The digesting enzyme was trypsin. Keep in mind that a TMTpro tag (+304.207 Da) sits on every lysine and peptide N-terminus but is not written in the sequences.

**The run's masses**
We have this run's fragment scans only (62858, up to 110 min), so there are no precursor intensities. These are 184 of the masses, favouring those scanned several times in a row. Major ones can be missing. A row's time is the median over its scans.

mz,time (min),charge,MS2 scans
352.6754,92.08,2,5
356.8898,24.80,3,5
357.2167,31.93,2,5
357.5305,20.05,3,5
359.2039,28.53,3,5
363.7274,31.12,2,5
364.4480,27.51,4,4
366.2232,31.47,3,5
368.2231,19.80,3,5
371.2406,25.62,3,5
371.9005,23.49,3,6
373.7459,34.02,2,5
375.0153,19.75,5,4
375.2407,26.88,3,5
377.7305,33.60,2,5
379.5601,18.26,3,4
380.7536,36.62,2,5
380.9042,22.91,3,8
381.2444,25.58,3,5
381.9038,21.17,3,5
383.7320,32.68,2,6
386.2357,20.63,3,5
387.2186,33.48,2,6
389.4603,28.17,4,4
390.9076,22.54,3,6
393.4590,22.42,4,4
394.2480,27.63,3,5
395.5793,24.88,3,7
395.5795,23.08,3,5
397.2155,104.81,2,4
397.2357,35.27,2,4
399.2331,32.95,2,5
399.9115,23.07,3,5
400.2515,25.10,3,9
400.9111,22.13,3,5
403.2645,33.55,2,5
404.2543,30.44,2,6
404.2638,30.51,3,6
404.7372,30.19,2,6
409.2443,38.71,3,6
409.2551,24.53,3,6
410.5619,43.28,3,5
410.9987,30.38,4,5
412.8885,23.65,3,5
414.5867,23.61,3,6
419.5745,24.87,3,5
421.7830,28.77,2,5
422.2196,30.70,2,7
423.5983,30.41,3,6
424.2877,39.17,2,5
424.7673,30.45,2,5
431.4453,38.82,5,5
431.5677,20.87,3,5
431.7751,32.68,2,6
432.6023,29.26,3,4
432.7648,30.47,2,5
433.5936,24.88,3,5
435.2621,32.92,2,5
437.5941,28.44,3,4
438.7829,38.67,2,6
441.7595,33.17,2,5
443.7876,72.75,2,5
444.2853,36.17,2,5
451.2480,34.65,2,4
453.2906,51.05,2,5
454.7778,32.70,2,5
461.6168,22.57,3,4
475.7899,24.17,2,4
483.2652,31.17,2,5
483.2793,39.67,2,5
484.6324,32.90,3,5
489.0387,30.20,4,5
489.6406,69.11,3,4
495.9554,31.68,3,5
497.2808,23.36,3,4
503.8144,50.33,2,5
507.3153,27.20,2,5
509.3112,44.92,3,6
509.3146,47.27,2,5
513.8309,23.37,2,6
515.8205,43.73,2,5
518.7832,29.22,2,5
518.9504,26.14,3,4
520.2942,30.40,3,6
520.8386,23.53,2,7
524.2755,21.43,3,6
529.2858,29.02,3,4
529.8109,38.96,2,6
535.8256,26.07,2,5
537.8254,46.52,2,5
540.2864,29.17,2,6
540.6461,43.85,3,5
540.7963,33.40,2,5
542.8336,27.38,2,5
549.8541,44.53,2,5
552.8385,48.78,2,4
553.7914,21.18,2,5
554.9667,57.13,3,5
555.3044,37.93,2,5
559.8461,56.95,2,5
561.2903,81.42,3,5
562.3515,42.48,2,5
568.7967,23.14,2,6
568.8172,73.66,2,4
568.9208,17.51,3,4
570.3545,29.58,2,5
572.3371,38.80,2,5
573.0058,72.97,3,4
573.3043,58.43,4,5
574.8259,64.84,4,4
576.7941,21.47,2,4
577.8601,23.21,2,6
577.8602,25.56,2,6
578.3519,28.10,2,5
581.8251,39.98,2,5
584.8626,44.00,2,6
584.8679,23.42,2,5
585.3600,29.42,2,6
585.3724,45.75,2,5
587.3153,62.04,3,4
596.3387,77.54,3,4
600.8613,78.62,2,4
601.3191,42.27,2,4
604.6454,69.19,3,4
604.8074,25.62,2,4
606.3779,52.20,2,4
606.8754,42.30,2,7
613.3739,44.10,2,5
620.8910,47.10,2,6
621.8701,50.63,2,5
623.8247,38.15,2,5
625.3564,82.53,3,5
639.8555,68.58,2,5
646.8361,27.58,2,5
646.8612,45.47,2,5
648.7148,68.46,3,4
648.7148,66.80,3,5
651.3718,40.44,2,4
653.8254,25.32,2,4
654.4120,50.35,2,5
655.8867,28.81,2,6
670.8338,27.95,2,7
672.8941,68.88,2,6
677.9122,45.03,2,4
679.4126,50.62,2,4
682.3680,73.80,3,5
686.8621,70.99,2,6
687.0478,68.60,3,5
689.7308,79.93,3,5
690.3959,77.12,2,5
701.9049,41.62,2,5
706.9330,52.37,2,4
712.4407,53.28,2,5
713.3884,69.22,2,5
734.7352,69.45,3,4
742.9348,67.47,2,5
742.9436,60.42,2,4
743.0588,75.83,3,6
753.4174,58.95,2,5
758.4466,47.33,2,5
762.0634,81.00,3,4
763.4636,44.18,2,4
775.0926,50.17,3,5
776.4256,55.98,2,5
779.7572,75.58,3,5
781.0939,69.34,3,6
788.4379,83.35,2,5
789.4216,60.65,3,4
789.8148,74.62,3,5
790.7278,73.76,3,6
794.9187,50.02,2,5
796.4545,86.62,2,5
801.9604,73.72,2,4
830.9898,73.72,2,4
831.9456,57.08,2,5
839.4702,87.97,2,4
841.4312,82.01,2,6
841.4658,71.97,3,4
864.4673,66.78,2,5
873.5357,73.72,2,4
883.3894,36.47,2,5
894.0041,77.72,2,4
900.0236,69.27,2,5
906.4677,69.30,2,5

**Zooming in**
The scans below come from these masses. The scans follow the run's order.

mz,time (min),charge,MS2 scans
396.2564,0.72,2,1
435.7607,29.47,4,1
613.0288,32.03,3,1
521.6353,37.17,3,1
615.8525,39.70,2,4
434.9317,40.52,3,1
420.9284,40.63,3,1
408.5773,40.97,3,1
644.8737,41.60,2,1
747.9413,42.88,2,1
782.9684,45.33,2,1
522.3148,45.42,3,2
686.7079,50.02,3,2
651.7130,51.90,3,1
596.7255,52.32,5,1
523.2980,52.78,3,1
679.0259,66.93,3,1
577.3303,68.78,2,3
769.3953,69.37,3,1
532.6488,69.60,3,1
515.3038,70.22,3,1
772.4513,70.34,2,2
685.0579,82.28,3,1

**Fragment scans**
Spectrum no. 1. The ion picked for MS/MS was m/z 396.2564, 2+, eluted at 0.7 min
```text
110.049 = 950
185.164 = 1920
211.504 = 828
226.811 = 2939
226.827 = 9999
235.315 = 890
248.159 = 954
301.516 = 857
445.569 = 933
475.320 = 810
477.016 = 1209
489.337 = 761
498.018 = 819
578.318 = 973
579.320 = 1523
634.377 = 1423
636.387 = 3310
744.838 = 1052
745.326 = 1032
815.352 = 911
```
Proposed sequence: none found

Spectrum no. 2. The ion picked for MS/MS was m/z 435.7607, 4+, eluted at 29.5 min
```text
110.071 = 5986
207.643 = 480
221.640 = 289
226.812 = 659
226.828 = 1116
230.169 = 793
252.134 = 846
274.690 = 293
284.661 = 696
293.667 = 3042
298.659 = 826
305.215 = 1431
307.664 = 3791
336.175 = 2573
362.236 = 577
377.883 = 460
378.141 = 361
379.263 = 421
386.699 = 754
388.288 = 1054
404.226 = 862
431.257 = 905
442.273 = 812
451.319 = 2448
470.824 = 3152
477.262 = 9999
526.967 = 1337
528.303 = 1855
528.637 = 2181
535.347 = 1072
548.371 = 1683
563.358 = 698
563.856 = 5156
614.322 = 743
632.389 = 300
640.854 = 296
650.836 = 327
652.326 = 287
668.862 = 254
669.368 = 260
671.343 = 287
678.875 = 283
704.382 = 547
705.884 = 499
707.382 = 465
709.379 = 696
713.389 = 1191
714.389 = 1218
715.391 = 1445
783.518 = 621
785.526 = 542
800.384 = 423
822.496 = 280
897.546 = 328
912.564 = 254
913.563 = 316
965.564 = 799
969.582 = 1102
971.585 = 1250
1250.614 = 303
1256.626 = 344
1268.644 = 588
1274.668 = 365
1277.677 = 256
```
Proposed sequence: GDHGEGKK [0.99]
Matched peaks: y1 = 451.319, y3++ = 470.824, y4++ = 535.347, y5++ = 563.856, y6++ = 632.389, b1 = 362.236, b2 = 477.262, b3 = 614.322, b3++ = 307.664, b4 = 671.343, b4++ = 336.175, b5 = 800.384, b3-H2O++ = 298.659, p-H2O++++ = 431.257, imm. H = 110.071, intact tag = 305.215

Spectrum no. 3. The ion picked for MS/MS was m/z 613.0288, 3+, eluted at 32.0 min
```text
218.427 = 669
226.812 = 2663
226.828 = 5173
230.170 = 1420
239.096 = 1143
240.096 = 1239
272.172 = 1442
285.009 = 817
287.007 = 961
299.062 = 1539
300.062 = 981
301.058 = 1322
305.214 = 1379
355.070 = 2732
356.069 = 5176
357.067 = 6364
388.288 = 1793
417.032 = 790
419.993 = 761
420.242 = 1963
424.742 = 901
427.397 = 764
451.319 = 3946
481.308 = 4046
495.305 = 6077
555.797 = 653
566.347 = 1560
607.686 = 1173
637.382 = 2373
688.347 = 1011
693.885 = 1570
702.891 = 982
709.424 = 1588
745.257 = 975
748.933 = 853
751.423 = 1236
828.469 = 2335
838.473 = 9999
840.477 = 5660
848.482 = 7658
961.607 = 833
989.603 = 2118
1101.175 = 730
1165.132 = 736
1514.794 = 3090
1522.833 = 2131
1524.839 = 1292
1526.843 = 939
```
Proposed sequence: DKHPNADK [0.99]
Matched peaks: y1 = 451.319, y2 = 566.347, y3 = 637.382, y4 = 751.423, y5 = 848.482, y5++ = 424.742, y7++ = 709.424, b1 = 420.242, b3 = 989.603, b3++ = 495.305, b7++ = 693.885, a3 = 961.607, intact tag = 305.214

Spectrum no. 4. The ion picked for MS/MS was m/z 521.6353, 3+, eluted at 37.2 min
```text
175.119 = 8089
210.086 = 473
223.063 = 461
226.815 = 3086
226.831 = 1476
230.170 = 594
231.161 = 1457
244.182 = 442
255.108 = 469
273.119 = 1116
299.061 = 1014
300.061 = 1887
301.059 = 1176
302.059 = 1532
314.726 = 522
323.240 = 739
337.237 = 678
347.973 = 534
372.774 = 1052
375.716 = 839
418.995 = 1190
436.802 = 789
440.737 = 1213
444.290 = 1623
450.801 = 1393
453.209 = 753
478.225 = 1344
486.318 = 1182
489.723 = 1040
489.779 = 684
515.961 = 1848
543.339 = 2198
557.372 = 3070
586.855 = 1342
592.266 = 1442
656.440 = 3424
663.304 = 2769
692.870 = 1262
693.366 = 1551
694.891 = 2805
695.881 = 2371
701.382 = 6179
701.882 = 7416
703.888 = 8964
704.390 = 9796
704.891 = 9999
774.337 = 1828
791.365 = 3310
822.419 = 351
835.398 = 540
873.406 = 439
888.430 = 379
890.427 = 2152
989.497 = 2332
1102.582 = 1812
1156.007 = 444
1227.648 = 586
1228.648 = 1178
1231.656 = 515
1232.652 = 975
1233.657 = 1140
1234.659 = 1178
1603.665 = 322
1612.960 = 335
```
Proposed sequence: RIVVQANSTDR [0.99]
Matched peaks: y1 = 175.119, y4 = 478.225, y5 = 592.266, y6 = 663.304, y7 = 791.365, y8 = 890.427, y9 = 989.497, y10 = 1102.582, b1++ = 231.161, b3++ = 337.237, b5++ = 450.801, b6++ = 486.318, b7++ = 543.339, b8++ = 586.855, b10++ = 694.891, y2-NH3 = 273.119, y7-NH3 = 774.337, y8-NH3 = 873.406, b2-NH3 = 557.372, b3-NH3 = 656.440, p-NH3+++ = 515.961

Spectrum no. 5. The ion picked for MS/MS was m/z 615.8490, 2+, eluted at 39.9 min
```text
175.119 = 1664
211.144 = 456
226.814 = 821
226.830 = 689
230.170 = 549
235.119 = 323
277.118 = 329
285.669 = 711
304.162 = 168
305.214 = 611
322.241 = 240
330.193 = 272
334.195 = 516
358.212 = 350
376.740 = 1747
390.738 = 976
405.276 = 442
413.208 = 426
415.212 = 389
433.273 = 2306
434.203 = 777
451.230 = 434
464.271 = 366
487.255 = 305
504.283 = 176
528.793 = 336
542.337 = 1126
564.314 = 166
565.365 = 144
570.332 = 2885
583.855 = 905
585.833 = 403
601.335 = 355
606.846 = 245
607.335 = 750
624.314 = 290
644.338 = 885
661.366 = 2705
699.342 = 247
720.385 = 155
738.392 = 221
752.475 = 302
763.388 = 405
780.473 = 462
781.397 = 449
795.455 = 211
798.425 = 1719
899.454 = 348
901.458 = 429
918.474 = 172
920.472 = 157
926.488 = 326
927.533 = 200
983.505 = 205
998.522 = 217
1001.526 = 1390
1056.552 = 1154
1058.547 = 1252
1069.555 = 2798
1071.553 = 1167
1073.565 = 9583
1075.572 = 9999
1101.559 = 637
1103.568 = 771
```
Proposed sequence: QHPIFER [0.99]
Matched peaks: y1 = 175.119, y2 = 304.162, y3 = 451.230, y4 = 564.314, y5 = 661.366, y6 = 798.425, b1 = 433.273, b2 = 570.332, b4 = 780.473, b4++ = 390.738, b5 = 927.533, b5++ = 464.271, b6++ = 528.793, y3-NH3 = 434.203, y5-NH3 = 644.338, y6-NH3 = 781.397, a1 = 405.276, a2 = 542.337, a4 = 752.475, p-H2O++ = 606.846, p-NH3++ = 607.335, internal PIF = 358.212, internal PIFE = 487.255, intact tag = 305.214

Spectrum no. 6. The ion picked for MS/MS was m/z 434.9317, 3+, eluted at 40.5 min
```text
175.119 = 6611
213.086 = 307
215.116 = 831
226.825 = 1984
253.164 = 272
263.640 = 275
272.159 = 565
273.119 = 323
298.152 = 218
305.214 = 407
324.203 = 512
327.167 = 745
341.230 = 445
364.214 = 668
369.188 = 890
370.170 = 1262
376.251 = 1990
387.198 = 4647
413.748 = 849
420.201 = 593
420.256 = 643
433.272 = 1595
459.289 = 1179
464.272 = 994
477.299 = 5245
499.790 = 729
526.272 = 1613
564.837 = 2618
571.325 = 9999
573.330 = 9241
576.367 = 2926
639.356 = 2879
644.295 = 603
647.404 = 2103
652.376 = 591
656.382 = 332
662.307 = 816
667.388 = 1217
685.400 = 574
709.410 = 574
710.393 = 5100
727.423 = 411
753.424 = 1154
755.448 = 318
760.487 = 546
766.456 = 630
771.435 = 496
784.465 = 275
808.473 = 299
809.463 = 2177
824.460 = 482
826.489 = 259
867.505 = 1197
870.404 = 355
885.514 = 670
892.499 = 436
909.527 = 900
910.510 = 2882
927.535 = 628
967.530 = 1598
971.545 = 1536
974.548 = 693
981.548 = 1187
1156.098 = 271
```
Proposed sequence: ATVALRPDR [0.99]
Matched peaks: y1 = 175.119, y3 = 387.198, y5 = 656.382, y6 = 727.423, y6++ = 364.214, y7 = 826.489, y7++ = 413.748, y8 = 927.535, y8++ = 464.272, b1 = 376.251, b2 = 477.299, b3 = 576.367, b4 = 647.404, b5 = 760.487, b8++ = 564.837, y2-NH3 = 273.119, y3-H2O = 369.188, y3-NH3 = 370.170, y4-NH3 = 526.272, y4-NH3++ = 263.640, y5-NH3 = 639.356, y6-H2O = 709.410, y6-NH3 = 710.393, y7-H2O = 808.473, y7-NH3 = 809.463, y8-H2O = 909.527, y8-NH3 = 910.510, b2-H2O = 459.289, internal PD = 213.086, internal TVA = 272.159, internal ALR = 341.230, intact tag = 305.214

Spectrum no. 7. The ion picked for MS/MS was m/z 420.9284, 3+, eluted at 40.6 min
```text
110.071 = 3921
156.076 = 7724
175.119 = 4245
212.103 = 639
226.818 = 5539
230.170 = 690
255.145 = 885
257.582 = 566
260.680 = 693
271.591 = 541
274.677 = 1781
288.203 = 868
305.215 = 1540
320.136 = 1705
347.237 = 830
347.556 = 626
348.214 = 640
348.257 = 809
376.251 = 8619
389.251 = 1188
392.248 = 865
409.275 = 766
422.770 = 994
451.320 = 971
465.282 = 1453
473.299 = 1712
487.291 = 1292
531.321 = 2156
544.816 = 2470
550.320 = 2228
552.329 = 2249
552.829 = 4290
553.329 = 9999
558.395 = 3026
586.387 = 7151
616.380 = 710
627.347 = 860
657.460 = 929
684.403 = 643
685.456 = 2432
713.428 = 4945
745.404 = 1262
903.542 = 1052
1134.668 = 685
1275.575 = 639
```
Proposed sequence: SRPNLTIR [0.90]
Matched peaks: y1 = 175.119, y2 = 288.203, y3 = 389.251, y5 = 616.380, y6 = 713.428, b1 = 392.248, b2++ = 274.677, b6++ = 487.291, y6-H2O++ = 348.214, b2-NH3 = 531.321, intact tag = 305.215

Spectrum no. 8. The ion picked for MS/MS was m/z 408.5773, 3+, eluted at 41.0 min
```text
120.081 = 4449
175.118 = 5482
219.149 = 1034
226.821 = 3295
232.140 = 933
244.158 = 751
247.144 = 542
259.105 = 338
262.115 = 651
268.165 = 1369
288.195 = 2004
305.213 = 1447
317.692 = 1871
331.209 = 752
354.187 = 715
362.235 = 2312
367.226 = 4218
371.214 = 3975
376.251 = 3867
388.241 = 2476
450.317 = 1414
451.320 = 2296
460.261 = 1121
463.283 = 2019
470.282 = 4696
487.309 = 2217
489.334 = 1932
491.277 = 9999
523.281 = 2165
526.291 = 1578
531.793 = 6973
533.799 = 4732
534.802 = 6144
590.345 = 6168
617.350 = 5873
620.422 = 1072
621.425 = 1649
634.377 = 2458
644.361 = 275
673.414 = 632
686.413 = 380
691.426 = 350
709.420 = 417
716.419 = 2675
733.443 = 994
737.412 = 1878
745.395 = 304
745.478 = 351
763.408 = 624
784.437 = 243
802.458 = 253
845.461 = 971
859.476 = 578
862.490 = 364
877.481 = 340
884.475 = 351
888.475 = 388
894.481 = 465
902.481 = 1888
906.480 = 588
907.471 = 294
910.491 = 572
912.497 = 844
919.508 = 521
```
Proposed sequence: GEVFVGRR [0.99]
Matched peaks: y1 = 175.118, y3 = 388.241, y4 = 487.309, y4++ = 244.158, y5 = 634.377, y5++ = 317.692, y6 = 733.443, y6++ = 367.226, y7 = 862.490, b1 = 362.235, b2 = 491.277, b3 = 590.345, b4 = 737.412, y3-NH3 = 371.214, y4-NH3 = 470.282, y5-NH3 = 617.350, y6-NH3 = 716.419, y7-NH3 = 845.461, a2 = 463.283, a4 = 709.420, internal VF-CO = 219.149, internal VF = 247.144, imm. F = 120.081, intact tag = 305.213

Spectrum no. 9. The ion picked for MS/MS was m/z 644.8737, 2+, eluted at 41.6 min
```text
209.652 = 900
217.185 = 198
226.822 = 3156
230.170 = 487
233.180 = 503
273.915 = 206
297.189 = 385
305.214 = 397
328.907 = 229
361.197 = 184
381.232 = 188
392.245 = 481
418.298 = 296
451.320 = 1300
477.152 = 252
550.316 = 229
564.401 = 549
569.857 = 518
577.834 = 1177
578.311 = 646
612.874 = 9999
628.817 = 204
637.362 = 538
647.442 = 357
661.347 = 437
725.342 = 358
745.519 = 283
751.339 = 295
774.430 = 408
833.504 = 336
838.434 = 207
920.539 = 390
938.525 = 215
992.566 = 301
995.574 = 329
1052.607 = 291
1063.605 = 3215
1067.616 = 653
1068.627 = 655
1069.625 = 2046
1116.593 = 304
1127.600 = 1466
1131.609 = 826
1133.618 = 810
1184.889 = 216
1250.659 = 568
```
Proposed sequence: no confident match

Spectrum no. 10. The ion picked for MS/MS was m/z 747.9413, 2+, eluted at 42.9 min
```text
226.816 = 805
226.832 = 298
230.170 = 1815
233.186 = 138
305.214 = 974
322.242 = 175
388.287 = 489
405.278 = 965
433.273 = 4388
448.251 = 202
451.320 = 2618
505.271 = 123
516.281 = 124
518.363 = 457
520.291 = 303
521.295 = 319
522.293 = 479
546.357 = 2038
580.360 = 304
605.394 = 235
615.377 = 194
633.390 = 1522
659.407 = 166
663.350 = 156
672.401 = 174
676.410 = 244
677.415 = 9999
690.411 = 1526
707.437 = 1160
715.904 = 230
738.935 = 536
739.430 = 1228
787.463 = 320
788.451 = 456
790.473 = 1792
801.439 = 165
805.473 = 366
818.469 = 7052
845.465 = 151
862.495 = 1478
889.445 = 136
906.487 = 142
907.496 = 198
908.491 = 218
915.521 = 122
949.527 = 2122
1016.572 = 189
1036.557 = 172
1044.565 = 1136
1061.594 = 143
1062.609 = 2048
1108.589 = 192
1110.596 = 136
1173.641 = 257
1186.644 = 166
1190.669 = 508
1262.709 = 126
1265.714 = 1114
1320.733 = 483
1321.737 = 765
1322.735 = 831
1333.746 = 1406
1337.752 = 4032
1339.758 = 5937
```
Proposed sequence: QLSGQPEK [0.99]
Matched peaks: y1 = 451.320, y2 = 580.360, y3 = 677.415, y4 = 805.473, y5 = 862.495, y6 = 949.527, y7 = 1062.609, b1 = 433.273, b2 = 546.357, b3 = 633.390, b4 = 690.411, b5 = 818.469, b6 = 915.521, b7 = 1044.565, y3-H2O = 659.407, y4-H2O = 787.463, y4-NH3 = 788.451, y5-NH3 = 845.465, b3-H2O = 615.377, b4-H2O = 672.401, b5-NH3 = 801.439, a1 = 405.278, a2 = 518.363, a3 = 605.394, a5 = 790.473, a7 = 1016.572, p-H2O++ = 738.935, p-NH3++ = 739.430, intact tag = 305.214

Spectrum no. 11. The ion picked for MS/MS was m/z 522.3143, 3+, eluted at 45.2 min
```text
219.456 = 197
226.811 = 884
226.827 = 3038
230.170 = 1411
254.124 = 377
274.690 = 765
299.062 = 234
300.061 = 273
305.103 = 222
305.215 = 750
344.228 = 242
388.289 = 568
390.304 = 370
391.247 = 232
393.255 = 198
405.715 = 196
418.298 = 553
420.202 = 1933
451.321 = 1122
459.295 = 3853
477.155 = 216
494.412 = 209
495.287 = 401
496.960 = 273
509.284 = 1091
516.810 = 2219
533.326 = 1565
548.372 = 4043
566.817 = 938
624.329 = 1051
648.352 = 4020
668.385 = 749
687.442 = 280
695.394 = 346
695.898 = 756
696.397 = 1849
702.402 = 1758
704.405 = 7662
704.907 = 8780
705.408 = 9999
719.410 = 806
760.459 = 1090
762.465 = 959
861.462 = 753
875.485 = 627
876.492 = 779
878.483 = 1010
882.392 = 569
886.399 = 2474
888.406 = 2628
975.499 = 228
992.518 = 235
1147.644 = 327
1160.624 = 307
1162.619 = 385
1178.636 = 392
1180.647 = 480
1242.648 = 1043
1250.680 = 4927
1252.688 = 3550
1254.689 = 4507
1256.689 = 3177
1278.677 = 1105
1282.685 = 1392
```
Proposed sequence: LDDVNRPK [0.99]
Matched peaks: y1 = 451.321, y2 = 548.372, y2++ = 274.690, y5++ = 459.295, y6++ = 516.810, y7 = 1147.644, b1 = 418.298, b2 = 533.326, b3 = 648.352, b5 = 861.462, b6++ = 509.284, y3-NH3 = 687.442, y3-NH3++ = 344.228, a1 = 390.304, intact tag = 305.215

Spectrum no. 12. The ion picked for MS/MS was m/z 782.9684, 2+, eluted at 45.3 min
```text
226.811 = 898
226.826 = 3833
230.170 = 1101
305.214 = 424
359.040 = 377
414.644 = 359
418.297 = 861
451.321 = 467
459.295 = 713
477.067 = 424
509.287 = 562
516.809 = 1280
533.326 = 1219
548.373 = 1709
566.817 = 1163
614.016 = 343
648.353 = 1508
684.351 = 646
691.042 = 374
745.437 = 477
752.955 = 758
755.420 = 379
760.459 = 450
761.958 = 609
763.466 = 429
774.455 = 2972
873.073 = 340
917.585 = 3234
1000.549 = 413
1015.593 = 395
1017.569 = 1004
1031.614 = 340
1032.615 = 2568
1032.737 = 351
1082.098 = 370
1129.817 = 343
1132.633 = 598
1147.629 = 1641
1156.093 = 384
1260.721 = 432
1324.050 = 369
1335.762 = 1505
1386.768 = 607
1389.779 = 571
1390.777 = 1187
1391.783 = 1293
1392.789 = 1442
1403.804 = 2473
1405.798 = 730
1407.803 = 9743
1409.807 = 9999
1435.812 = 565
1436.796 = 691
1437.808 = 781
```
The same neutral mass as scan 11, in a different charge state and at about the same time. The peaks in common include that scan's b2, b3, b6++, y1, y2, y5++, y6++ and y7.
Proposed sequence: LDDVNRPK [0.95]
Matched peaks: y1 = 451.321, y2 = 548.373, y5 = 917.585, y5++ = 459.295, y6 = 1032.615, y6++ = 516.809, y7 = 1147.629, b1 = 418.297, b2 = 533.326, b3 = 648.353, b6 = 1017.569, b6++ = 509.287, y6-NH3 = 1015.593, p-NH3++ = 774.455, intact tag = 305.214

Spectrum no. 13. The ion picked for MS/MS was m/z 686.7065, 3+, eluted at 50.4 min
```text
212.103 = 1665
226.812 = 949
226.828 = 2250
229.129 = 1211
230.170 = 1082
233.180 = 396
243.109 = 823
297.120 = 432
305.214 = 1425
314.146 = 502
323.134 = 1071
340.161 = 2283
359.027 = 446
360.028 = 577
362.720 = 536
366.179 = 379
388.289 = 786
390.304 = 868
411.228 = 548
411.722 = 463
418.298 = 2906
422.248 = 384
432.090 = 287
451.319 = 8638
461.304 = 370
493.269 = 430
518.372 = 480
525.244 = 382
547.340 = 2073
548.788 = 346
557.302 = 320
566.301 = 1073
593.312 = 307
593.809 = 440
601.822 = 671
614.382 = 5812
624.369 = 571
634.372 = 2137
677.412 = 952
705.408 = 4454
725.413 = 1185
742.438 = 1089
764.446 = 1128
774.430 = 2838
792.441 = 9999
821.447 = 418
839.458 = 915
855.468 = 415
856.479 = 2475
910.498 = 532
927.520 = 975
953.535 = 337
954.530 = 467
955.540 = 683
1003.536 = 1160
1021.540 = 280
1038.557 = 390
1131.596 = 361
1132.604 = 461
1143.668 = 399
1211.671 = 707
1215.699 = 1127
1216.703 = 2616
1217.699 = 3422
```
Proposed sequence: IESASPNQANQYK [0.99]
Matched peaks: y1 = 451.319, y2 = 614.382, y3 = 742.438, y4 = 856.479, y5 = 927.520, b1 = 418.298, b2 = 547.340, b3 = 634.372, b4 = 705.408, b5 = 792.441, b7 = 1003.536, b8 = 1131.596, y3-NH3 = 725.413, y4-NH3 = 839.458, y5-NH3 = 910.498, y6-NH3 = 1038.557, b5-H2O = 774.430, a1 = 390.304, a4 = 677.412, a5 = 764.446, internal PN = 212.103, internal NQ = 243.109, internal NQA = 314.146, internal PNQ = 340.161, internal PNQAN = 525.244, intact tag = 305.214, b8 isotope = 1132.604

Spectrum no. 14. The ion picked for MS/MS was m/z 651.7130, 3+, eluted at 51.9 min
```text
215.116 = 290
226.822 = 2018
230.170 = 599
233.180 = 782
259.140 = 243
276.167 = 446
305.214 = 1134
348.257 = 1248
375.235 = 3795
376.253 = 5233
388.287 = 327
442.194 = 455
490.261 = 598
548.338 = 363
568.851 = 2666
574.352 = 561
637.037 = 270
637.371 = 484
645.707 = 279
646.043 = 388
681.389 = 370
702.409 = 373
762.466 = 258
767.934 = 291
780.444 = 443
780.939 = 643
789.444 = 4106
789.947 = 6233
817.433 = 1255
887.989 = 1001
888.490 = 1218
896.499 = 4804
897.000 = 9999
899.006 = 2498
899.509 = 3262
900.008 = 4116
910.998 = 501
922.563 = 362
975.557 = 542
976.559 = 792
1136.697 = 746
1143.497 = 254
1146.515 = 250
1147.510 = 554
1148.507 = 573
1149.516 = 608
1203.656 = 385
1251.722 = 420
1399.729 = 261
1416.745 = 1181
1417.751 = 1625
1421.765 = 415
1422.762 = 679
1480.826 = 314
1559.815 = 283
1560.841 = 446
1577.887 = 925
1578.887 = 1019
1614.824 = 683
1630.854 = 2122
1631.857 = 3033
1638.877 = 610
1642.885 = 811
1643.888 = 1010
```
Proposed sequence: APTQDTLKDVTR [0.99]
Matched peaks: y2 = 276.167, y3 = 375.235, y4 = 490.261, y5 = 922.563, y7 = 1136.697, y7++ = 568.851, y8 = 1251.722, y10 = 1480.826, y11 = 1577.887, y11++ = 789.444, b1 = 376.253, b3 = 574.352, b4 = 702.409, b5 = 817.433, b9 = 1578.887, b9++ = 789.947, y2-NH3 = 259.140, y9-H2O++ = 681.389, y11-NH3 = 1560.841, y11-H2O++ = 780.444, a1 = 348.257, p-H2O+++ = 645.707, p-NH3+++ = 646.043, internal PTQD = 442.194, internal DTLK = 762.466, intact tag = 305.214

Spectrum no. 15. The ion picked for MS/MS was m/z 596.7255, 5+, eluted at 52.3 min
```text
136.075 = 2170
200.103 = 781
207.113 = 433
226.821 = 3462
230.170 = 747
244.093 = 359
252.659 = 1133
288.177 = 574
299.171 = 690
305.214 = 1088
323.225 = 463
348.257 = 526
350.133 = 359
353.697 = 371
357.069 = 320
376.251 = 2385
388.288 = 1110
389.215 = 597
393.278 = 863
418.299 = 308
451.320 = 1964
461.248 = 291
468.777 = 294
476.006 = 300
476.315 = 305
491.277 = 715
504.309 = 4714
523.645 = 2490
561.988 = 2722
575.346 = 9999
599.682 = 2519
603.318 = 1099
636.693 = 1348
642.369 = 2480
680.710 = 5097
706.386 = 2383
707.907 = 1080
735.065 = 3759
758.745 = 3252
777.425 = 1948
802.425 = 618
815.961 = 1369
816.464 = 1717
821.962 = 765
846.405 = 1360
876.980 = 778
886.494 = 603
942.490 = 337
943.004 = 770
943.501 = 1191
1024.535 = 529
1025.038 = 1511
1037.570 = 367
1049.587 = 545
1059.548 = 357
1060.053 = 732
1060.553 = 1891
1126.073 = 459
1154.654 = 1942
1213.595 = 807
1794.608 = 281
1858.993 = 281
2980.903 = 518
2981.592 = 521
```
Proposed sequence: AQAMAYDQIDKSP(ox)EEKAR [0.85]
Matched peaks: y3+++ = 226.821, y5++ = 468.777, y6 = 1049.587, y8+++ = 523.645, y9+++ = 561.988, y10+++ = 599.682, y11+++ = 642.369, y12+++ = 680.710, y13+++ = 735.065, y14+++ = 758.745, y15+++ = 802.425, b1 = 376.251, b2 = 504.309, b3 = 575.346, b4 = 706.386, b5 = 777.425, a1 = 348.257, a2 = 476.315, internal QA = 200.103, internal DQ = 244.093, internal AYD = 350.133, imm. Y = 136.075, intact tag = 305.214

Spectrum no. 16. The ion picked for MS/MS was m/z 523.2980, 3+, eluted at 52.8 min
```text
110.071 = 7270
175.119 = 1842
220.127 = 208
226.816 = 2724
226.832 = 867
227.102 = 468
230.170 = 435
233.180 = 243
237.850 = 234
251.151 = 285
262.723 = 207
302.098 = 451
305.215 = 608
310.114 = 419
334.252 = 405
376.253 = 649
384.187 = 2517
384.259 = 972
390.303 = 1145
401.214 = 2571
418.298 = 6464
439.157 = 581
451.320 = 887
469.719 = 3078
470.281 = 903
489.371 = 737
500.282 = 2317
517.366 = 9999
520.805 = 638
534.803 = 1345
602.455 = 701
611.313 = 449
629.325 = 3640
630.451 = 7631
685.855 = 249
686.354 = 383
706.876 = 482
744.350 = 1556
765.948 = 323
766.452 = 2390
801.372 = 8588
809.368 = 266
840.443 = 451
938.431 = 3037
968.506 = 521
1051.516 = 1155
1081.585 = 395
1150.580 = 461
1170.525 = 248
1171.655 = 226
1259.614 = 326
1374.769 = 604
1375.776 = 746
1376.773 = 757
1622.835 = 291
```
Proposed sequence: LVLHGDEVPER [0.99]
Matched peaks: y1 = 175.119, y3 = 401.214, y4 = 500.282, y5 = 629.325, y6 = 744.350, y7 = 801.372, y8 = 938.431, y8++ = 469.719, y9 = 1051.516, y10 = 1150.580, b1 = 418.298, b2 = 517.366, b3 = 630.451, b4++ = 384.259, b6++ = 470.281, b7++ = 534.803, y3-NH3 = 384.187, y5-H2O = 611.313, a1 = 390.303, a2 = 489.371, a3 = 602.455, internal PE = 227.102, internal LH = 251.151, internal GDE = 302.098, internal HGD = 310.114, internal HGDE = 439.157, imm. H = 110.071, intact tag = 305.215

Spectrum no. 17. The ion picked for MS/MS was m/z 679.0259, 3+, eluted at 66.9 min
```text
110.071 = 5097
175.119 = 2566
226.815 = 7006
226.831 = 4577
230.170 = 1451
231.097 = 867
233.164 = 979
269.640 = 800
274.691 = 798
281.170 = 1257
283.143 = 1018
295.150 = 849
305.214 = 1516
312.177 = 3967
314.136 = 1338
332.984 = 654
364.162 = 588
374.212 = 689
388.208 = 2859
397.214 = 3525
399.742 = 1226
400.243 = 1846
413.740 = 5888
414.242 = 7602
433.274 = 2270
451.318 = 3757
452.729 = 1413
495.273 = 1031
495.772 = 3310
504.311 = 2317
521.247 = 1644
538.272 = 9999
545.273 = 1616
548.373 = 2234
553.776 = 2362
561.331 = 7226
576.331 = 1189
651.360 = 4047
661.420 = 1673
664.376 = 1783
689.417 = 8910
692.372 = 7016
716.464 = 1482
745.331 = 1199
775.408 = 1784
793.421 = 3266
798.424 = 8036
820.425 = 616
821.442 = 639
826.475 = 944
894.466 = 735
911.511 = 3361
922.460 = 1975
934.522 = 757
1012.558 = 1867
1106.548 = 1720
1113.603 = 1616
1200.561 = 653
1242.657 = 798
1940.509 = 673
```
Proposed sequence: QAGMTETTLFLPEHR [0.99]
Matched peaks: y1 = 175.119, y2 = 312.177, y4 = 538.272, y4++ = 269.640, y5 = 651.360, y6 = 798.424, y7 = 911.511, y8 = 1012.558, y9 = 1113.603, y10 = 1242.657, b1 = 433.274, b2 = 504.311, b3 = 561.331, b4 = 692.372, b5 = 793.421, b6 = 922.460, y2-NH3 = 295.150, y4-NH3 = 521.247, b5-H2O = 775.408, b8-H2O = 1106.548, a4 = 664.376, a6 = 894.466, internal TE = 231.097, internal PEH = 364.162, imm. H = 110.071, intact tag = 305.214

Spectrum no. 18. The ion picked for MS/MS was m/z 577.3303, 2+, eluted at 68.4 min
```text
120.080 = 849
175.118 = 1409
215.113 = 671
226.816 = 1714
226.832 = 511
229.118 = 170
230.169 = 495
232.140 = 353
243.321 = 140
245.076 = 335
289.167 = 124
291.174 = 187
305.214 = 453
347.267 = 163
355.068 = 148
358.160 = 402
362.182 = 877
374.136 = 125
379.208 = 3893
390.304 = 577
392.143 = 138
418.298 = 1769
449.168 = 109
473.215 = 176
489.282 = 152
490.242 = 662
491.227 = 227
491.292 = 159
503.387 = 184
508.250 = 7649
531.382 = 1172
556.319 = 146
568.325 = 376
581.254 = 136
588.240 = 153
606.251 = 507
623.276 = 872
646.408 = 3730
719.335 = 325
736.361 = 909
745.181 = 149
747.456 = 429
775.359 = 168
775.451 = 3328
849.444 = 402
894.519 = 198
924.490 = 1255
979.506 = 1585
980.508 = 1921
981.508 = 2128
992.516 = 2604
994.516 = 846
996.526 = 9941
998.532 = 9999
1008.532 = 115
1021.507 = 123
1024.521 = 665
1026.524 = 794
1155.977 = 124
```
Proposed sequence: LIDEFGR [0.99]
Matched peaks: y1 = 175.118, y2 = 232.140, y3 = 379.208, y4 = 508.250, y5 = 623.276, y6 = 736.361, b1 = 418.298, b2 = 531.382, b3 = 646.408, b4 = 775.451, y2-NH3 = 215.113, y3-NH3 = 362.182, y4-H2O = 490.242, y4-NH3 = 491.227, y5-NH3 = 606.251, y6-NH3 = 719.335, a1 = 390.304, a2 = 503.387, a4 = 747.456, p-H2O++ = 568.325, internal ID = 229.118, internal DE = 245.076, internal IDE = 358.160, internal DEF-H2O = 374.136, internal DEF = 392.143, internal DEFG = 449.168, imm. F = 120.080, intact tag = 305.214

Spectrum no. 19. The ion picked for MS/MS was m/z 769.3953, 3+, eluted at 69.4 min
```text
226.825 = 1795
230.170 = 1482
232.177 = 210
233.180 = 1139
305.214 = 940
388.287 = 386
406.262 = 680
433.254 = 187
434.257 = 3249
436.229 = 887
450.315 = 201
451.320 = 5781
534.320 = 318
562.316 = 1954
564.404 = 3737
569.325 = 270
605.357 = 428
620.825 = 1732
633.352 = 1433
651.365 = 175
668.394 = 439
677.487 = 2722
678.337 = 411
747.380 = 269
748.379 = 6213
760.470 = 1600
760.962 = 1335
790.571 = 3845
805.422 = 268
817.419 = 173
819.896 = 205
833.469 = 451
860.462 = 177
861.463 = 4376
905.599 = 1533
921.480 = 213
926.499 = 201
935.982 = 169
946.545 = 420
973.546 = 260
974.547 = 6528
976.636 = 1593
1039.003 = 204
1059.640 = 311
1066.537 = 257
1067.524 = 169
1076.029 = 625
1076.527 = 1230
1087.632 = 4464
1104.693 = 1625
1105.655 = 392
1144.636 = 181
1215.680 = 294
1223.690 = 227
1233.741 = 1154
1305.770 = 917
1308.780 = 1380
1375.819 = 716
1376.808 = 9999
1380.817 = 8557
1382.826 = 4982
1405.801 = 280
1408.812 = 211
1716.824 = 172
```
Proposed sequence: TYVPADDYRVLGTDGFGR [0.90]
Matched peaks: y4 = 436.229, y9 = 921.480, y11++ = 620.825, y12++ = 678.337, y15++ = 819.896, b1 = 406.262, b2 = 569.325, b3 = 668.394, b7 = 1066.537, b14++ = 935.982, intact tag = 305.214
Likely co-fragmented peptide: EQADLLLK, charge 2, m/z 769.48; its peaks: y1 = 451.320, b2 = 562.316, y2 = 564.404, b3 = 633.352, y3 = 677.487, b4 = 748.379, y4 = 790.571, b5 = 861.463, y5 = 905.599, b6 = 974.547, y6 = 976.636, b7 = 1087.632, y7 = 1104.693

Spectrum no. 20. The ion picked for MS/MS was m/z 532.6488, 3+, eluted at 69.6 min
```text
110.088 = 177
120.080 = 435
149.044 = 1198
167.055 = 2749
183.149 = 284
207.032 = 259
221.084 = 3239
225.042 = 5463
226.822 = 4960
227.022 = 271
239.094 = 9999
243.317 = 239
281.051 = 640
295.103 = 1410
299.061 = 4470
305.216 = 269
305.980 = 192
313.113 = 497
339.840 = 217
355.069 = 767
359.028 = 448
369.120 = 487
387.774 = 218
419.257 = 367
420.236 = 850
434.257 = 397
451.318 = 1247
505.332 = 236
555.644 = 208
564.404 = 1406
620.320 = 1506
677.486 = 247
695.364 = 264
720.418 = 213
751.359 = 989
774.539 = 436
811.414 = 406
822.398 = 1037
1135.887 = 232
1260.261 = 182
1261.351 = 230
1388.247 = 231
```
Proposed sequence: EADMAPILK [0.99]
Matched peaks: y1 = 451.318, y2 = 564.404, y3 = 677.486, y4 = 774.539, y4++ = 387.774, b1 = 434.257, b3 = 620.320, b4 = 751.359, b5 = 822.398, intact tag = 305.216

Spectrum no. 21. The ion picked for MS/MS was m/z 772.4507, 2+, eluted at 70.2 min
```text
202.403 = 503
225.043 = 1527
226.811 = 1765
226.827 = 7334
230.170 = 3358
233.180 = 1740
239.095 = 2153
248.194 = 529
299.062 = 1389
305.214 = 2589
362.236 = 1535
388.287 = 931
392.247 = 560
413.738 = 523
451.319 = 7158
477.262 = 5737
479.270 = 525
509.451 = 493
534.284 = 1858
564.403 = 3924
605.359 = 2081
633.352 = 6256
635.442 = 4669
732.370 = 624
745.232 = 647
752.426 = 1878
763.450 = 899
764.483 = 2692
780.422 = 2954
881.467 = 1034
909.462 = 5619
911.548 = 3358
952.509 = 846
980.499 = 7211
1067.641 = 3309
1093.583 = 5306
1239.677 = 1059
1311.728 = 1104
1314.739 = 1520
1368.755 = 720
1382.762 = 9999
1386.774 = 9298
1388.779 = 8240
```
Proposed sequence: GDGVFEAIK [0.99]
Matched peaks: y1 = 451.319, y2 = 564.403, y3 = 635.442, y4 = 764.483, y5 = 911.548, y7 = 1067.641, b1 = 362.236, b2 = 477.262, b3 = 534.284, b4 = 633.352, b5 = 780.422, b6 = 909.462, b7 = 980.499, b8 = 1093.583, a4 = 605.359, a5 = 752.426, a6 = 881.467, a7 = 952.509, p-H2O++ = 763.450, intact tag = 305.214

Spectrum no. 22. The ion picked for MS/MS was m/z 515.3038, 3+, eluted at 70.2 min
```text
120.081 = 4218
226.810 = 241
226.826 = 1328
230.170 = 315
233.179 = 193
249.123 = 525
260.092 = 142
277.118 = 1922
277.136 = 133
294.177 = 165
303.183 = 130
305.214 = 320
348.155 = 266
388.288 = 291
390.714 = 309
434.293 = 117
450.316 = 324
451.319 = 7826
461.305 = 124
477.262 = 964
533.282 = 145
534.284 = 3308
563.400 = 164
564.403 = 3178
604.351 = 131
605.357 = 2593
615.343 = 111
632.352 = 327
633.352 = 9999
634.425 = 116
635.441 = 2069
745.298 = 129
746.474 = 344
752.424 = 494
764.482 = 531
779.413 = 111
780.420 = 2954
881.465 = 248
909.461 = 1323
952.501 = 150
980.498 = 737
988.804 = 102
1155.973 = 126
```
Same neutral mass as scan 21, in a different charge state and at about the same time. The peaks in common include scan 21's b4, b5, b6, b7, y1, y2, y3 and y4.
Proposed sequence: GDGVFEAIK [0.99]
Matched peaks: y1 = 451.319, y2 = 564.403, y3 = 635.441, y4 = 764.482, b2 = 477.262, b3 = 534.284, b4 = 633.352, b5 = 780.420, b6 = 909.461, b7 = 980.498, y1-NH3 = 434.293, y4-H2O = 746.474, b4-H2O = 615.343, a4 = 605.357, a5 = 752.424, a6 = 881.465, a7 = 952.501, internal FE-CO = 249.123, internal FE = 277.118, internal FEA = 348.155, imm. F = 120.081, intact tag = 305.214

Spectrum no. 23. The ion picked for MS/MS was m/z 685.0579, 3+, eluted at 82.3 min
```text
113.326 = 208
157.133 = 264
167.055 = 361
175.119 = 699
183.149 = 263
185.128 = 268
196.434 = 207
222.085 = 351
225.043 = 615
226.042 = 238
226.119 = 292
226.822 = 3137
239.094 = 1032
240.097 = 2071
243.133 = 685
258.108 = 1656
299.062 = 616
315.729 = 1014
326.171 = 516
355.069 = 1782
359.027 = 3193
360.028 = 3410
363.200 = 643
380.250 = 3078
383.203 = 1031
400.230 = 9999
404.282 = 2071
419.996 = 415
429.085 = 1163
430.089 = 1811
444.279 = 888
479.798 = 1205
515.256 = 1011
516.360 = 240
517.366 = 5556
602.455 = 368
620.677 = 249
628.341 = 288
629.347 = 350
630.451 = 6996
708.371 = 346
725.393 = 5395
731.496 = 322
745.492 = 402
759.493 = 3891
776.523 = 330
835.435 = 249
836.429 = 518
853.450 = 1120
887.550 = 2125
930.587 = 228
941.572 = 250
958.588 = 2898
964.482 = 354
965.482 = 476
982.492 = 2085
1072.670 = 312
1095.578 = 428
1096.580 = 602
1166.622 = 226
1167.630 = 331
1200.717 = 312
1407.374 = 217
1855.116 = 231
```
Proposed sequence: VLIEQAIEQPLDPQR [0.99]
Matched peaks: y1 = 175.119, y3 = 400.230, y4 = 515.256, y5 = 628.341, y6 = 725.393, y6++ = 363.200, y7 = 853.450, y8 = 982.492, y9 = 1095.578, y10 = 1166.622, b1 = 404.282, b2 = 517.366, b3 = 630.451, b4 = 759.493, b5 = 887.550, b6 = 958.588, b8 = 1200.717, y3-NH3 = 383.203, y6-NH3 = 708.371, y7-H2O = 835.435, y7-NH3 = 836.429, y8-H2O = 964.482, a3 = 602.455, a4 = 731.496, a6 = 930.587, internal AI-CO = 157.133, internal AI = 185.128, internal QP = 226.119, internal EQ-H2O = 240.097, internal IE = 243.133, internal EQ = 258.108, internal PLD = 326.171

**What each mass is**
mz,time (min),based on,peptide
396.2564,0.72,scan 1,no label
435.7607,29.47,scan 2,GDHGEGKK
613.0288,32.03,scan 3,DKHPNADK
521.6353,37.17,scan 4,RIVVQANSTDR
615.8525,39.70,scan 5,QHPIFER
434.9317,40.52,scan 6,ATVALRPDR
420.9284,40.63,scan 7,SRPNLTIR
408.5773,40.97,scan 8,GEVFVGRR
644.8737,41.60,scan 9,no label
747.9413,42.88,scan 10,QLSGQPEK
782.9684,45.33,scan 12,LDDVNRPK
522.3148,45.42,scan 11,LDDVNRPK
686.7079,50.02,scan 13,IESASPNQANQYK
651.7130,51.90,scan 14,APTQDTLKDVTR
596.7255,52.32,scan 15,AQAMAYDQIDKSP(ox)EEKAR
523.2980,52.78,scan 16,LVLHGDEVPER
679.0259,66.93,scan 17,QAGMTETTLFLPEHR
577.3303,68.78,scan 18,LIDEFGR
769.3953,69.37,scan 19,TYVPADDYRVLGTDGFGR
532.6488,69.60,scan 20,EADMAPILK
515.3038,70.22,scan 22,GDGVFEAIK
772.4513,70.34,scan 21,GDGVFEAIK
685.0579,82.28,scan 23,VLIEQAIEQPLDPQR